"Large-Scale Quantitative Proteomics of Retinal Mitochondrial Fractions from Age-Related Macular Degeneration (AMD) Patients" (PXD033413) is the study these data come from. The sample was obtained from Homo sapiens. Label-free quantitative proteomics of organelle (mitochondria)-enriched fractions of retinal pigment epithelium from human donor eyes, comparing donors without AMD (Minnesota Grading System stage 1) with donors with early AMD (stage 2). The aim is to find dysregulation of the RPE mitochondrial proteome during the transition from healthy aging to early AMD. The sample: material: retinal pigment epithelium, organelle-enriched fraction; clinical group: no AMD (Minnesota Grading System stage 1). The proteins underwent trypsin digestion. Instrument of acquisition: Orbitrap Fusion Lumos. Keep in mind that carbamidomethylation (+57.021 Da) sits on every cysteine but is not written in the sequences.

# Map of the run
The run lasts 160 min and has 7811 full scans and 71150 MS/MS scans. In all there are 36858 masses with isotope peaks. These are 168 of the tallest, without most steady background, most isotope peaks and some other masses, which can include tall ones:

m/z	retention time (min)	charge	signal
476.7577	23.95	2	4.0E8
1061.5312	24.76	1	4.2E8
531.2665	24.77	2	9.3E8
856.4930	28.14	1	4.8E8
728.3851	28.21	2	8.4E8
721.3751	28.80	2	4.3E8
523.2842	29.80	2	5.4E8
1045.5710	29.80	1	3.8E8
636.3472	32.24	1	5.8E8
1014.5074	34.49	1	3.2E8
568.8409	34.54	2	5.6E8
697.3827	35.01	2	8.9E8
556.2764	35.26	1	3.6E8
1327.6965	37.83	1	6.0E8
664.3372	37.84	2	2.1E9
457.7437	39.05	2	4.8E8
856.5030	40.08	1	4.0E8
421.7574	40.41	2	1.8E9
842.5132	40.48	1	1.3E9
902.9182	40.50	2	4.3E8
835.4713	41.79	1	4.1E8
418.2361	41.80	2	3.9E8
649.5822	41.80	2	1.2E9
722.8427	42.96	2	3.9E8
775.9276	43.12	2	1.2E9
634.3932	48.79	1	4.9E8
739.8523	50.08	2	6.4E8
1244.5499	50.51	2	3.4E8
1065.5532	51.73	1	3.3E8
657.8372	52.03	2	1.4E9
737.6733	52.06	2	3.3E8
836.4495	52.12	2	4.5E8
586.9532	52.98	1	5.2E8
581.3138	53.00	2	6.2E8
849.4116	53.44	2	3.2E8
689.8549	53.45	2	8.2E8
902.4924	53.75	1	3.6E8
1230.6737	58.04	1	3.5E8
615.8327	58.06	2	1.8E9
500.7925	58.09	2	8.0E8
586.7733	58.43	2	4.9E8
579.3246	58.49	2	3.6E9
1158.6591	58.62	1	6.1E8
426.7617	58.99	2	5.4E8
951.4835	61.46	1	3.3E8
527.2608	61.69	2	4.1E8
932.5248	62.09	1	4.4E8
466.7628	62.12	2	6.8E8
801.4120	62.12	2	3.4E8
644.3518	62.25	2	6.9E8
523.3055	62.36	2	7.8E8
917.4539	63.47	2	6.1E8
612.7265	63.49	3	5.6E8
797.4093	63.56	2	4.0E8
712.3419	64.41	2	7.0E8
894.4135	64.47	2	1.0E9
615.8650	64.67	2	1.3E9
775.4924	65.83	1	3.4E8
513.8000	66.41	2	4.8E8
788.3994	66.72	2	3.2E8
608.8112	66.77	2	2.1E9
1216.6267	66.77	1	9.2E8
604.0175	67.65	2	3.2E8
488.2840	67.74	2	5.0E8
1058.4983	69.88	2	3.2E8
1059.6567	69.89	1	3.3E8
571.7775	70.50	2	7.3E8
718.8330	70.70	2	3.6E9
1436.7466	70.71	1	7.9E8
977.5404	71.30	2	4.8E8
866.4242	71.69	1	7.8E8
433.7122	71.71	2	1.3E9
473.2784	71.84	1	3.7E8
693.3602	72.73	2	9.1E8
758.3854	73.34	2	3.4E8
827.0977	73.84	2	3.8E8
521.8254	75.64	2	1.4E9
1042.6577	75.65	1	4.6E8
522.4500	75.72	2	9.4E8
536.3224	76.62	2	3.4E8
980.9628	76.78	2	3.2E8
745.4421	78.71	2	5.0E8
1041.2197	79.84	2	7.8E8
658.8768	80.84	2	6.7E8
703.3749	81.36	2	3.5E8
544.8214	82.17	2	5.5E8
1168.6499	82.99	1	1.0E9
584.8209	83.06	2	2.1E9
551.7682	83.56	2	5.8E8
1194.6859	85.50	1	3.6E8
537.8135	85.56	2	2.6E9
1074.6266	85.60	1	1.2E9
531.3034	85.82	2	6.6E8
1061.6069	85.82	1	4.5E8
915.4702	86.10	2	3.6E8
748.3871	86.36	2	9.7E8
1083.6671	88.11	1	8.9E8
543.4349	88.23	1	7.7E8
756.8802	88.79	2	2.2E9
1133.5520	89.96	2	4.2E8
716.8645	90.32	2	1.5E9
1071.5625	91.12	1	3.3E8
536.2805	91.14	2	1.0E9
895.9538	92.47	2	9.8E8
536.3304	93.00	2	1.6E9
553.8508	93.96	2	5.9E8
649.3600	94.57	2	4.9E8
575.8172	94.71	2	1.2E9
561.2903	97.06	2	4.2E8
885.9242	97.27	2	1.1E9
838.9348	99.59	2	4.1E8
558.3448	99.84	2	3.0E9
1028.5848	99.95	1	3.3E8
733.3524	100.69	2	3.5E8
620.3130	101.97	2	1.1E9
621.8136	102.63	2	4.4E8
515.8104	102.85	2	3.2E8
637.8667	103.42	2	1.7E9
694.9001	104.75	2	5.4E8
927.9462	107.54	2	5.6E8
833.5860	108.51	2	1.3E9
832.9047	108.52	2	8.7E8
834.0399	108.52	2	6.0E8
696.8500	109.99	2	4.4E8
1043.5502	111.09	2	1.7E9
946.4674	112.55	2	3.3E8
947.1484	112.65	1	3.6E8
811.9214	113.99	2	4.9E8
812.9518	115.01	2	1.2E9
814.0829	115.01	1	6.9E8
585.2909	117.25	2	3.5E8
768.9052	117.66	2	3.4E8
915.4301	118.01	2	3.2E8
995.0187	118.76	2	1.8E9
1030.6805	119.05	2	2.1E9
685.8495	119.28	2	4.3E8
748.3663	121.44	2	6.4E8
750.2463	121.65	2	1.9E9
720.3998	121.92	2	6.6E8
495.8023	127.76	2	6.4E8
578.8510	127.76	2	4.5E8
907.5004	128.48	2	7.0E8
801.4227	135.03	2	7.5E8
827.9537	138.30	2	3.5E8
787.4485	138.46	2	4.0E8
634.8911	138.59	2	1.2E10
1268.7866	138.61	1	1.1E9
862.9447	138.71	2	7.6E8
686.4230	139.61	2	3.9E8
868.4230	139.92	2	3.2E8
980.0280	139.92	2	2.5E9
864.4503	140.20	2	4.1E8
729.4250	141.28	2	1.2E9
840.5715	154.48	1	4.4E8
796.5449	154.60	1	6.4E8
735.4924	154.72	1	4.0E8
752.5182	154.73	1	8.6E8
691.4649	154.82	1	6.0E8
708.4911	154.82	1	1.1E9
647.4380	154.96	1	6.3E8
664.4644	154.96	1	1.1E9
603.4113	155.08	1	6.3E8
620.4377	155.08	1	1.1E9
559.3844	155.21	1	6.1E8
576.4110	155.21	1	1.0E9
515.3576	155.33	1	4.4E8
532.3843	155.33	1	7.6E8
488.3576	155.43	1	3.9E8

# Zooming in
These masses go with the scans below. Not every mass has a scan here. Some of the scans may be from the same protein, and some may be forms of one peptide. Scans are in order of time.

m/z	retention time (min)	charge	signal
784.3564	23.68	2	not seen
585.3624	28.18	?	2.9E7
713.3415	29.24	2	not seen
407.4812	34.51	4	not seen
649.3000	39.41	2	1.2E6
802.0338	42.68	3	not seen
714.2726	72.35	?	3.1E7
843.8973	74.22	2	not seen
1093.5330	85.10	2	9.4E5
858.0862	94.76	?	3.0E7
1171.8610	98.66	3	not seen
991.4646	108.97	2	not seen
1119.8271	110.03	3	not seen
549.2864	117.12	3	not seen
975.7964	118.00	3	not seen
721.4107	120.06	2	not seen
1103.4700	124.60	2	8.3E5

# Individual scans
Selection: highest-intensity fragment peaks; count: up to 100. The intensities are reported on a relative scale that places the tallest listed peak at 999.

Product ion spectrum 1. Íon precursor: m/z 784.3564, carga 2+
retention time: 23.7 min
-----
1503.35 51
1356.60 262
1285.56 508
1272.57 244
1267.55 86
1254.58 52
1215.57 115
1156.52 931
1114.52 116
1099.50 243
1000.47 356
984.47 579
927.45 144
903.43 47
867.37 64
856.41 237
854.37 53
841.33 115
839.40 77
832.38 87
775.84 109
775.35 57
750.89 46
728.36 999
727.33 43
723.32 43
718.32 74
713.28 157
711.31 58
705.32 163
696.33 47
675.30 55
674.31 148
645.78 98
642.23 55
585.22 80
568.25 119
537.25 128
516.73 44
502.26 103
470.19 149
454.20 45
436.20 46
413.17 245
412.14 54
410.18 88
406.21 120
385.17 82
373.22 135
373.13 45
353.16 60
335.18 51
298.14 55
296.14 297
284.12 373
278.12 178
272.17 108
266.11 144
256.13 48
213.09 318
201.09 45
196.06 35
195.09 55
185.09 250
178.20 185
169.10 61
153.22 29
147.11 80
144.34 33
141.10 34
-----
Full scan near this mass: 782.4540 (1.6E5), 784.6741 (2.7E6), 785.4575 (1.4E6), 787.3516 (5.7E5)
Assignment: SAHGTNPASAHMAGMK
Match probability: 99%
Lower-ranked matches: none
Source protein: Glycine dehydrogenase (decarboxylating), mitochondrial (GLDC, P23378)
Fragment ions:
147.11: y1
256.13: int PAS
278.12: b3-H2O
296.14: b3
335.18: y3
353.16: b4
406.21: y4
410.18: int HGTN
436.20: b5-H2O
454.20: b5
537.25: y5
568.25: b6
674.31: y6
705.32: y14++
718.32: b8-H2O
775.35: parent-H2O++
775.84: parent-NH3++
832.38: y8
1000.47: y10
1114.52: y11
1215.57: y12
1254.58: y13-H2O
1272.57: y13
Probably mixed in: DPAEGDGAQPEETPR, 2+, precursor 784.84. Ions: b2 213.09, y2 272.17, b3 284.12, y3 373.22, b4 413.17, b5 470.19, y4 502.26, b7 642.23, b8 713.28, y6 728.36, b9 841.33, y7 856.41, y8 927.45, y9 984.47, y10 1099.50, y11 1156.52, y12 1285.56, y13 1356.60

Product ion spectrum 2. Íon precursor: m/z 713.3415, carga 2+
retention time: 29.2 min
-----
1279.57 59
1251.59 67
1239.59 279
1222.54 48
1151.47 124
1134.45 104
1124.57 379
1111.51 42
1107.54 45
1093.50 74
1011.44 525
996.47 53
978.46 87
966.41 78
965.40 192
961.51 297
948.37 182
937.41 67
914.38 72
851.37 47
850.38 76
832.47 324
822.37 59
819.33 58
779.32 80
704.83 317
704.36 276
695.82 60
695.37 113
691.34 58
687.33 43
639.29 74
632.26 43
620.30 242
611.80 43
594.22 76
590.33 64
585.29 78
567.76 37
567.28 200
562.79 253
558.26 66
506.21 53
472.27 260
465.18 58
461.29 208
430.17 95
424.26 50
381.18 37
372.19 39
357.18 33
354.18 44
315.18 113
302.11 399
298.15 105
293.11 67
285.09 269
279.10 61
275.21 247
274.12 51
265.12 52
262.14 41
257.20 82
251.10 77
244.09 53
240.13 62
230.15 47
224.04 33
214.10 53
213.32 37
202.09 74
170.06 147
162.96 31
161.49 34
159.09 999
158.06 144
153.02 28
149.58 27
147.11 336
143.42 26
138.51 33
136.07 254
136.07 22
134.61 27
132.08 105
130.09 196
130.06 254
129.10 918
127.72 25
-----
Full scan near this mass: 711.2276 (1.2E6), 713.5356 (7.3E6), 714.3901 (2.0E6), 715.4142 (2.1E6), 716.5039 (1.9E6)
Assignment: WDYEKNEWKK
Match probability: 99%
Lower-ranked matches: none
Source protein: Cytochrome c oxidase subunit 4 isoform 1, mitochondrial (COX4I1, P13073)
Fragment ions:
129.10: y1-H2O
130.09: y1-NH3
136.07: imm. Y
147.11: y1
159.09: imm. W
244.09: int NE
251.10: int DY-CO
257.20: y2-H2O
265.12: int YE-CO
274.12: a2
275.21: y2
279.10: int DY
293.11: int YE
302.11: b2
315.18: int WK
372.19: int EKN
430.17: int NEW
461.29: y3
465.18: b3
558.26: int KNEW
562.79: y8++
590.33: y4
594.22: b4
620.30: y9++
704.36: y5
704.83: parent-NH3++
819.33: b6-NH3
832.47: y6
937.41: a7
948.37: b7-NH3
961.51: y7
965.40: b7
1107.54: y8-NH3
1124.57: y8
1134.45: b8-NH3
1151.47: b8
1239.59: y9
1279.57: b9

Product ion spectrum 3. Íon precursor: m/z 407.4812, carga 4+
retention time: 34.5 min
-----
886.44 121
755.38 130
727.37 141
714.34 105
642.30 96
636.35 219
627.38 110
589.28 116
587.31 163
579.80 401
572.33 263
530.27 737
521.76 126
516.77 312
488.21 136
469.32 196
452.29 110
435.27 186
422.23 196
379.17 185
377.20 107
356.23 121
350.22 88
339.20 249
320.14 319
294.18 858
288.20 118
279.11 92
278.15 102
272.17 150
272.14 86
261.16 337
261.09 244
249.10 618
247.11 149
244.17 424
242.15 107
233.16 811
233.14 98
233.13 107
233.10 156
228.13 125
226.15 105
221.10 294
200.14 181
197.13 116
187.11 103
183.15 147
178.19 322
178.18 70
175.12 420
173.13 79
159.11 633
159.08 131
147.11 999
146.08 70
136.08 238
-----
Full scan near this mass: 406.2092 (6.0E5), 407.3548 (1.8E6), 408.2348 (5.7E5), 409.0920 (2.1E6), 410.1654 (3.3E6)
Assignment: KVQLVTDRDHFIR
Match probability: 99%
Lower-ranked matches: none
Source protein: Transmembrane prolyl 4-hydroxylase (P4HTM, Q9NXG6)
Fragment ions:
175.12: y1
226.15: b4-H2O++
278.15: y4-NH3++
288.20: y2
339.20: b3-NH3
356.23: b3
422.23: y6++
435.27: y3
452.29: b4-NH3
469.32: b4
488.21: int TDRD
521.76: y8-NH3++
530.27: y8++
572.33: y4
579.80: y9++
636.35: y10++

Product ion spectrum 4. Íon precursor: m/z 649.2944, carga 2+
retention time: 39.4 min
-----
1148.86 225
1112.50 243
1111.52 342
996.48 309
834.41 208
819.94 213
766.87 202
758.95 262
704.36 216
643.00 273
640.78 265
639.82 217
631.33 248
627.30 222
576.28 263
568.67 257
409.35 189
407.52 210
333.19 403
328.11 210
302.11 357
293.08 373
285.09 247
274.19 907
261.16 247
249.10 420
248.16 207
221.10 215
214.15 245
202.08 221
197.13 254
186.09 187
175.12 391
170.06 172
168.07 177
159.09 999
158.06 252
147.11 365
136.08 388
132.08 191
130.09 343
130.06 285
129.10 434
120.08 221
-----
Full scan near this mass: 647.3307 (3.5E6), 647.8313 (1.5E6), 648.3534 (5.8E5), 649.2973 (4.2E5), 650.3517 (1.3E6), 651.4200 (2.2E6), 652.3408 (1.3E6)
Relative to scan 2, the neutral mass is about 128.09 Da lighter. Shared peaks include scan 2's b2 and y1. Shifted by that mass: that scan's y3 to 333.19 (y2 here), y5 to 576.28 (y4 here), y6 to 704.36 (y5 here), y8 to 996.48 (y7 here), y9 to 1111.52 (y8 here).
Assignment: WDYEKNEWK
Match probability: 99%
Lower-ranked matches: none
Source protein: Cytochrome c oxidase subunit 4 isoform 1, mitochondrial (COX4I1, P13073)
Fragment ions:
129.10: y1-H2O
130.09: y1-NH3
136.08: imm. Y
147.11: y1
159.09: imm. W
302.11: b2
333.19: y2
576.28: y4
640.78: parent-NH3++
704.36: y5
996.48: y7
1111.52: y8

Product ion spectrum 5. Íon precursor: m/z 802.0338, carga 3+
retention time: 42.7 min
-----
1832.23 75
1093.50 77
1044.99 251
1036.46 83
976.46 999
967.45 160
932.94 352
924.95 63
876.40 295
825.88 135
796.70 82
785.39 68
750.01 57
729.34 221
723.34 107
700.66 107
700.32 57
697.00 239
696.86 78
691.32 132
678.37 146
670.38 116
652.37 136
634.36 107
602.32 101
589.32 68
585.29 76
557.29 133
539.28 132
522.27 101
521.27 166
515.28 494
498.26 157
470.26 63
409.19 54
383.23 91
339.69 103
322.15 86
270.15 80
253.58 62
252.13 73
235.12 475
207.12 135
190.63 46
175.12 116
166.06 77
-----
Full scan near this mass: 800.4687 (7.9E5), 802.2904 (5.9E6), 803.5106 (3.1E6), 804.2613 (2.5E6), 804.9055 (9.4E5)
Assignment: MSPHSLTCVTSSHWDRPYSR
Match probability: 90%
Lower-ranked matches: none
Source protein: Glycine dehydrogenase (decarboxylating), mitochondrial (GLDC, P23378)
Fragment ions:
175.12: y1
207.12: int PH-CO
235.12: int PH
322.15: int SPH
339.69: y5++
409.19: int SPHS
522.27: y4
678.37: y5
697.00: y17+++
729.34: y18+++
825.88: y13++
876.40: y14++
932.94: y15++
967.45: y16-H2O++
976.46: y16++
1044.99: y17++
1093.50: y18++

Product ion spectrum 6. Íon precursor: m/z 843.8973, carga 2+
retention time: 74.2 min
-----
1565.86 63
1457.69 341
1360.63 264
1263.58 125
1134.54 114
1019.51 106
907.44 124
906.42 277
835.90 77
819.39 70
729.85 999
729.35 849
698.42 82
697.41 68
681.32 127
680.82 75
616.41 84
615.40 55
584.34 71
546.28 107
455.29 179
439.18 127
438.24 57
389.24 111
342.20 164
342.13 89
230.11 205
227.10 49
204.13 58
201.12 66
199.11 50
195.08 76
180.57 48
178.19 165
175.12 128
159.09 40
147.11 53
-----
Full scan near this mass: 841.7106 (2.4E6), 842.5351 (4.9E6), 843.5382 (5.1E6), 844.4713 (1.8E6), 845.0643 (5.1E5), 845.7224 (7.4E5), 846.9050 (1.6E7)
Assignment: TQPPEDISCIAWNR
Match probability: 99%
Lower-ranked matches: none
Source protein: Protein transport protein Sec31A (SEC31A, O94979)
Fragment ions:
159.09: imm. W
175.12: y1
199.11: int PE-CO
201.12: int IS
227.10: int PE
230.11: b2
342.13: int PED
439.18: int PPED
546.28: y4
680.82: y11++
729.35: y12++
729.85: y12++ iso1
819.39: y6
906.42: y7
1019.51: y8
1134.54: y9
1263.58: y10
1360.63: y11
1457.69: y12

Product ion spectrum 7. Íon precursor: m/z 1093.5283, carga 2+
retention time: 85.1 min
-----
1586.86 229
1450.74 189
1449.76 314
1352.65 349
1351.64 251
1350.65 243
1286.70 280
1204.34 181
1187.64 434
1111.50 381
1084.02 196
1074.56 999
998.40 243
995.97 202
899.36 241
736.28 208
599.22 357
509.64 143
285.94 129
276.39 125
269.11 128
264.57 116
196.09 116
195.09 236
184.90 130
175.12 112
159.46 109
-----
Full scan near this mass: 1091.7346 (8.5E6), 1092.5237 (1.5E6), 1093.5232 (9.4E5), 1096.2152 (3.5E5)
Assignment: HMGASDHYVLPGMTLSLAER selected as M+1
Match probability: 90%
Lower-ranked matches: none
Source protein: N-acetylaspartate synthetase (NAT8L, Q8N9F0)
Fragment ions:
175.12: y1
269.11: b2
599.22: b6
736.28: b7
899.36: b8
998.40: b9
1074.56: y10
1084.02: parent-H2O++
1111.50: b10
1187.64: y11
1286.70: y12
1449.76: y13
1586.86: y14

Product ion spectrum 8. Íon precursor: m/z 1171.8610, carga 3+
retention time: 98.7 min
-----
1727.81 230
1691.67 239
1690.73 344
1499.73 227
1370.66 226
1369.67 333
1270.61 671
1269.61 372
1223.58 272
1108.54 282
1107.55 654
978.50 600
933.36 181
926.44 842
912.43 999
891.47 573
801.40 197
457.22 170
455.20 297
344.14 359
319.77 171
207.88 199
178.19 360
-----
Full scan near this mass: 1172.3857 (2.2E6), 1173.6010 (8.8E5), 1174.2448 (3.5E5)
Assignment: IDDIYGDQHLVCTCPPMEVYESPFSEQKR
Match probability: 90%
Lower-ranked matches: none
Source protein: Glycine dehydrogenase (decarboxylating), mitochondrial (GLDC, P23378)
Fragment ions:
344.14: b3
455.20: int PPME
457.22: b4
891.47: y7
912.43: y15++
978.50: y8
1107.55: y9
1269.61: b11
1270.61: y10
1369.67: y11
1690.73: b14

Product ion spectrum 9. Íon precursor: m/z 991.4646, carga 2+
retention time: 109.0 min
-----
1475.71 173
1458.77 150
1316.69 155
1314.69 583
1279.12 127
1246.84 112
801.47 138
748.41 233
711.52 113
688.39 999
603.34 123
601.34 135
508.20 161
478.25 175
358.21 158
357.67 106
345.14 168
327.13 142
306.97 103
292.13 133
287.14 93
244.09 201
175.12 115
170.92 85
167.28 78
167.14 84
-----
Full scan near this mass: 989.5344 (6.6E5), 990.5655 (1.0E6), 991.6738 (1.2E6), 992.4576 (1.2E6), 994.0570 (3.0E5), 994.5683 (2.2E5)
Assignment: QDTYCPMADVIPLTETK
Match probability: 90%
Lower-ranked matches: none
Source protein: Transmembrane protein 186 (TMEM186, Q96B77)
Fragment ions:
244.09: b2
327.13: b3-H2O
345.14: b3
478.25: y4
508.20: b4
688.39: y6
801.47: y7
1314.69: y12

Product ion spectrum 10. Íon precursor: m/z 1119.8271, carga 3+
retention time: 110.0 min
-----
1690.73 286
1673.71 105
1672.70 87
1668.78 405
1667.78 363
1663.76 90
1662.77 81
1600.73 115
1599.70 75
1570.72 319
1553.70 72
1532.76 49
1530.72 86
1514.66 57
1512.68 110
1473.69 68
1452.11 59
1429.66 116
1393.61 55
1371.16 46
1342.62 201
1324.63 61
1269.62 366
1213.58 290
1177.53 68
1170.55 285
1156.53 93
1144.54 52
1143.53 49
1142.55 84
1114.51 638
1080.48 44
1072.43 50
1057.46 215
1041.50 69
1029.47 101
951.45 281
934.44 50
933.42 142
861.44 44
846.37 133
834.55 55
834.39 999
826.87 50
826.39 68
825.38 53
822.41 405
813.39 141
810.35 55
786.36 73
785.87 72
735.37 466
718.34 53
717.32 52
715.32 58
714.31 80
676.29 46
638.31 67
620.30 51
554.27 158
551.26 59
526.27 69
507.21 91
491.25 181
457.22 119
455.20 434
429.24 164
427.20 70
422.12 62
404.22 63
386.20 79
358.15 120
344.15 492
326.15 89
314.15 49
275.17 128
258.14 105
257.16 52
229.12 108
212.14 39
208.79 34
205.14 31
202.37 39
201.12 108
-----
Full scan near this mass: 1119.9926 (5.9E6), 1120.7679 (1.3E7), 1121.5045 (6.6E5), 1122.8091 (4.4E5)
Compared with scan 8, this peptide measures about 156.10 Da lighter. Shared peaks include that scan's b3, b11 and b14. Moved by the same mass: scan 8's y7 to 735.37 (y6 here), y8 to 822.41 (y7 here), y9 to 951.45 (y8 here), y10 to 1114.51 (y9 here), y11 to 1213.58 (y10 here).
Assignment: IDDIYGDQHLVCTCPPMEVYESPFSEQK
Match probability: 99%
Lower-ranked matches: none
Source protein: Glycine dehydrogenase (decarboxylating), mitochondrial (GLDC, P23378)
Fragment ions:
201.12: a2
229.12: b2
257.16: y2-H2O
258.14: y2-NH3
275.17: y2
326.15: int PPM
344.15: b3
358.15: int PME
386.20: y3-H2O
404.22: y3
422.12: int CTC
455.20: int PPME
491.25: y4
507.21: int DDIY
554.27: int PPMEV
620.30: b5
638.31: y5
715.32: b12++
718.34: y6-NH3
735.37: y6
785.87: y13++
822.41: y7
825.38: y14-H2O++
834.39: y14++
951.45: y8
1029.47: a9
1057.46: b9
1114.51: y9
1142.55: a10
1170.55: b10
1213.58: y10
1269.62: b11
1324.63: y11-H2O
1342.62: y11
1429.66: b12
1473.69: y12
1512.68: b13-H2O
1530.72: b13
1553.70: y13-NH3
1570.72: y13
1667.78: y14
1668.78: y14 iso1
1672.70: b14-H2O
1673.71: b14-NH3
1690.73: b14

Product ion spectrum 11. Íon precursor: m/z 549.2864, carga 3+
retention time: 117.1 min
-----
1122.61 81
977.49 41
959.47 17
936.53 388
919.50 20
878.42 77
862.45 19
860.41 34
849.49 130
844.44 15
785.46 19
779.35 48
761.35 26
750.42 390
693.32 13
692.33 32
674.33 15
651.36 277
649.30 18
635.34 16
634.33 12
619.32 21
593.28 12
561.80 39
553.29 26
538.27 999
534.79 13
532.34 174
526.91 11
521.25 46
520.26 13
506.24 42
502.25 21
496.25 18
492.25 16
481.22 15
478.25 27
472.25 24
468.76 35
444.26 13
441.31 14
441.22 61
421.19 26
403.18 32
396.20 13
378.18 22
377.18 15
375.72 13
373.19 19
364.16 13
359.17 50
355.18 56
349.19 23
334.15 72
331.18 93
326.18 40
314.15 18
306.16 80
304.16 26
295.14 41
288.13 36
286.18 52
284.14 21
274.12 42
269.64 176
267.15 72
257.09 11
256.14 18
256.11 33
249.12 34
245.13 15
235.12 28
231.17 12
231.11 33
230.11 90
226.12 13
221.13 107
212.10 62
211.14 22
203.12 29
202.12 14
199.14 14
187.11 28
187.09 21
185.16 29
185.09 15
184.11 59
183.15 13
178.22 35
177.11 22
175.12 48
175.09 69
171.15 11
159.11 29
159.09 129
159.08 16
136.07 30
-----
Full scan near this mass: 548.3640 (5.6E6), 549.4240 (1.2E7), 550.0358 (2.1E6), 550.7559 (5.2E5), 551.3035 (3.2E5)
Assignment: AGTFFWSVVIPHER
Match probability: 99%
Lower-ranked matches: none
Source protein: Autotaxin (ENPP2, Q13822)
Fragment ions:
159.08: int GT
159.09: imm. W
159.11: int SV-CO
171.15: int VV-CO
175.12: y1
183.15: int IP-CO
187.11: int SV
199.14: int VV
202.12: a3
211.14: int IP
212.10: b3-H2O
221.13: int TF-CO
230.11: b3
231.11: int TF-H2O
235.12: int PH
249.12: int TF
256.11: int WS-H2O
267.15: int FF-CO
269.64: y4++
274.12: int WS
286.18: int SVV
295.14: int FF
304.16: y2
306.16: int FW-CO
326.18: y5++
334.15: int FW
349.19: a4
355.18: int WSV-H2O
359.17: b4-H2O
373.19: int WSV
375.72: y6++
377.18: b4
403.18: int FWS-H2O
421.19: int FWS
441.22: y3
468.76: y8++
472.25: int WSVV
481.22: int FFW
506.24: b5-H2O
520.26: y4-H2O
521.25: y4-NH3
538.27: y4
553.29: y9-NH3++
561.80: y9++
634.33: y5-NH3
635.34: y10++
651.36: y5
750.42: y6
779.35: b7-H2O
849.49: y7
878.42: b8-H2O
919.50: y8-NH3
936.53: y8
977.49: b9-H2O
1122.61: y9

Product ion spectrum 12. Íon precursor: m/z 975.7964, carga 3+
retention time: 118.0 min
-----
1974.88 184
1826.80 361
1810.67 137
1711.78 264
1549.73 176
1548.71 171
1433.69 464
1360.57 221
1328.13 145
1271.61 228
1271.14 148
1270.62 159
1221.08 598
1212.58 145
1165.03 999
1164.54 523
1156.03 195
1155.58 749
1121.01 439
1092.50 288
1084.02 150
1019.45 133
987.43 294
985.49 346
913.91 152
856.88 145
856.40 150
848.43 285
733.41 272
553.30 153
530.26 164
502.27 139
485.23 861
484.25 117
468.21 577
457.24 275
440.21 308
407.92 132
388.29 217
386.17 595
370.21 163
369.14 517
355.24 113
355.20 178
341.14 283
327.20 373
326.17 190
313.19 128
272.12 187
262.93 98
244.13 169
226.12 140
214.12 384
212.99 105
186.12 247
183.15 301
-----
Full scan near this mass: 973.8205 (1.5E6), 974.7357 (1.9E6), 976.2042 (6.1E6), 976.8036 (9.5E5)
Assignment: N(deam)GVNVISGPIFDYDYDGLHDTEDKIK
Match probability: 95%
Lower-ranked matches: none
Source protein: Autotaxin (ENPP2, Q13822)
Fragment ions:
186.12: int VN-CO
214.12: int VN
244.13: a3
272.12: b3
313.19: int VNV
327.20: int NVI
355.20: int ISGP
369.14: b4-NH3
370.21: int GVNV
386.17: b4
388.29: y3
457.24: a5
468.21: b5-NH3
484.25: y8-H2O++
485.23: b5
733.41: y6
848.43: y7
856.40: y14++
913.91: y15++
985.49: y8
987.43: y16++
1092.50: y18++
1121.01: y19++
1155.58: y10
1156.03: y20-NH3++
1164.54: y20++
1212.58: y21-NH3++
1221.08: y21++
1270.62: y11
1433.69: y12
1548.71: y13
1711.78: y14
1826.80: y15

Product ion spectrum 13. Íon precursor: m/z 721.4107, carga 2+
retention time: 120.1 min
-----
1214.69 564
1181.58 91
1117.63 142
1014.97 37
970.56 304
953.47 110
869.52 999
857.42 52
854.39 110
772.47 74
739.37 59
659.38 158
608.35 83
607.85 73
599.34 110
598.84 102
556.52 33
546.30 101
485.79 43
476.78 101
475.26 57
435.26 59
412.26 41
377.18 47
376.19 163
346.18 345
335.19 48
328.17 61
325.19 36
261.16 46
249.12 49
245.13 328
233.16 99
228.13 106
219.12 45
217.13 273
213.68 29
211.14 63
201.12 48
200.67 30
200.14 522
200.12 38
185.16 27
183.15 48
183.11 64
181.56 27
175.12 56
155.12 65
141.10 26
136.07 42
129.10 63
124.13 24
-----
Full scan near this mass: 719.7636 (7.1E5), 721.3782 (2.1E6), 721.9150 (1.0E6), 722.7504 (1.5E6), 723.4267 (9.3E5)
Assignment: NLPFTPILASVNR
Match probability: 99%
Lower-ranked matches: none
Source protein: Choline transporter-like protein 1 (SLC44A1, Q8WWI5)
Fragment ions:
175.12: y1
183.15: int LP-CO
200.14: a2
211.14: int LP
217.13: int PF-CO
228.13: b2
245.13: int PF
249.12: int FT
325.19: b3
328.17: int PFT-H2O
346.18: int PFT
435.26: y8++
475.26: y4
476.78: y9-H2O++
485.79: y9++
546.30: y5
598.84: y11-H2O++
599.34: y11-H2O++ iso1
607.85: y11++
608.35: y11++ iso1
659.38: y6
772.47: y7
869.52: y8
970.56: y9
1117.63: y10
1214.69: y11

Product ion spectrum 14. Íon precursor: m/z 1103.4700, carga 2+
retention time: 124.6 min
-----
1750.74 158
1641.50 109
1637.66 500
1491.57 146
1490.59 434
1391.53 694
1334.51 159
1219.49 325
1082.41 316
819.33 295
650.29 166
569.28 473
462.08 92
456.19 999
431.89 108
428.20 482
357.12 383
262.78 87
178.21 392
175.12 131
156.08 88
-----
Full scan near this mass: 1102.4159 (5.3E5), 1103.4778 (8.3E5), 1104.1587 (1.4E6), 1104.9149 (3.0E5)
Assignment: CVN(-nh3)VIFVGDHGMEDVTCDR
Match probability: 75%
Lower-ranked matches: none
Source protein: Autotaxin (ENPP2, Q13822), if the peptide is right
Fragment ions:
175.12: y1
357.12: b3
428.20: a4
456.19: b4
569.28: b5
650.29: y5
819.33: y14++
1082.41: y9
1219.49: y10
1334.51: y11
1391.53: y12
1490.59: y13
1637.66: y14
1750.74: y15

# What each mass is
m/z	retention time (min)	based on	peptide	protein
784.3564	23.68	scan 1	SAHGTNPASAHMAGMK	GLDC
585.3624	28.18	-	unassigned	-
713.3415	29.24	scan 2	WDYEKNEWKK	COX4I1
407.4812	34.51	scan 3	KVQLVTDRDHFIR	P4HTM
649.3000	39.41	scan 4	WDYEKNEWK	COX4I1
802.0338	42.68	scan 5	MSPHSLTCVTSSHWDRPYSR	GLDC
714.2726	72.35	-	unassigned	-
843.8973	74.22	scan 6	TQPPEDISCIAWNR	SEC31A
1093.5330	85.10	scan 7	HMGASDHYVLPGMTLSLAER selected as M+1	NAT8L
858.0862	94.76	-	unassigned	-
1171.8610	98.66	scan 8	IDDIYGDQHLVCTCPPMEVYESPFSEQKR	GLDC
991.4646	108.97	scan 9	QDTYCPMADVIPLTETK	TMEM186
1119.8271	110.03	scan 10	IDDIYGDQHLVCTCPPMEVYESPFSEQK	GLDC
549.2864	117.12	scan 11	AGTFFWSVVIPHER	ENPP2
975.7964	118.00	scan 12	N(deam)GVNVISGPIFDYDYDGLHDTEDKIK	ENPP2
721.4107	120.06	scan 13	NLPFTPILASVNR	SLC44A1
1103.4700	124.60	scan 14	CVN(-nh3)VIFVGDHGMEDVTCDR (uncertain)	ENPP2, if the peptide is right

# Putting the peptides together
- Scans 1, 5, 8 and 10: 4 peptides of Glycine dehydrogenase (decarboxylating), mitochondrial (GLDC, P23378). These scans cover residues 649-664, 947-966 and 989-1017 of its 1020 residues.
- Scans 2 and 4: 2 peptides of Cytochrome c oxidase subunit 4 isoform 1, mitochondrial (COX4I1, P13073). These scans cover residues 160-169 of its 169 residues.
- Scans 11 and 12: 2 peptides of Autotaxin (ENPP2, Q13822). These scans cover residues 271-284 and 729-754 of its 863 residues. Scan 14 may belong here too.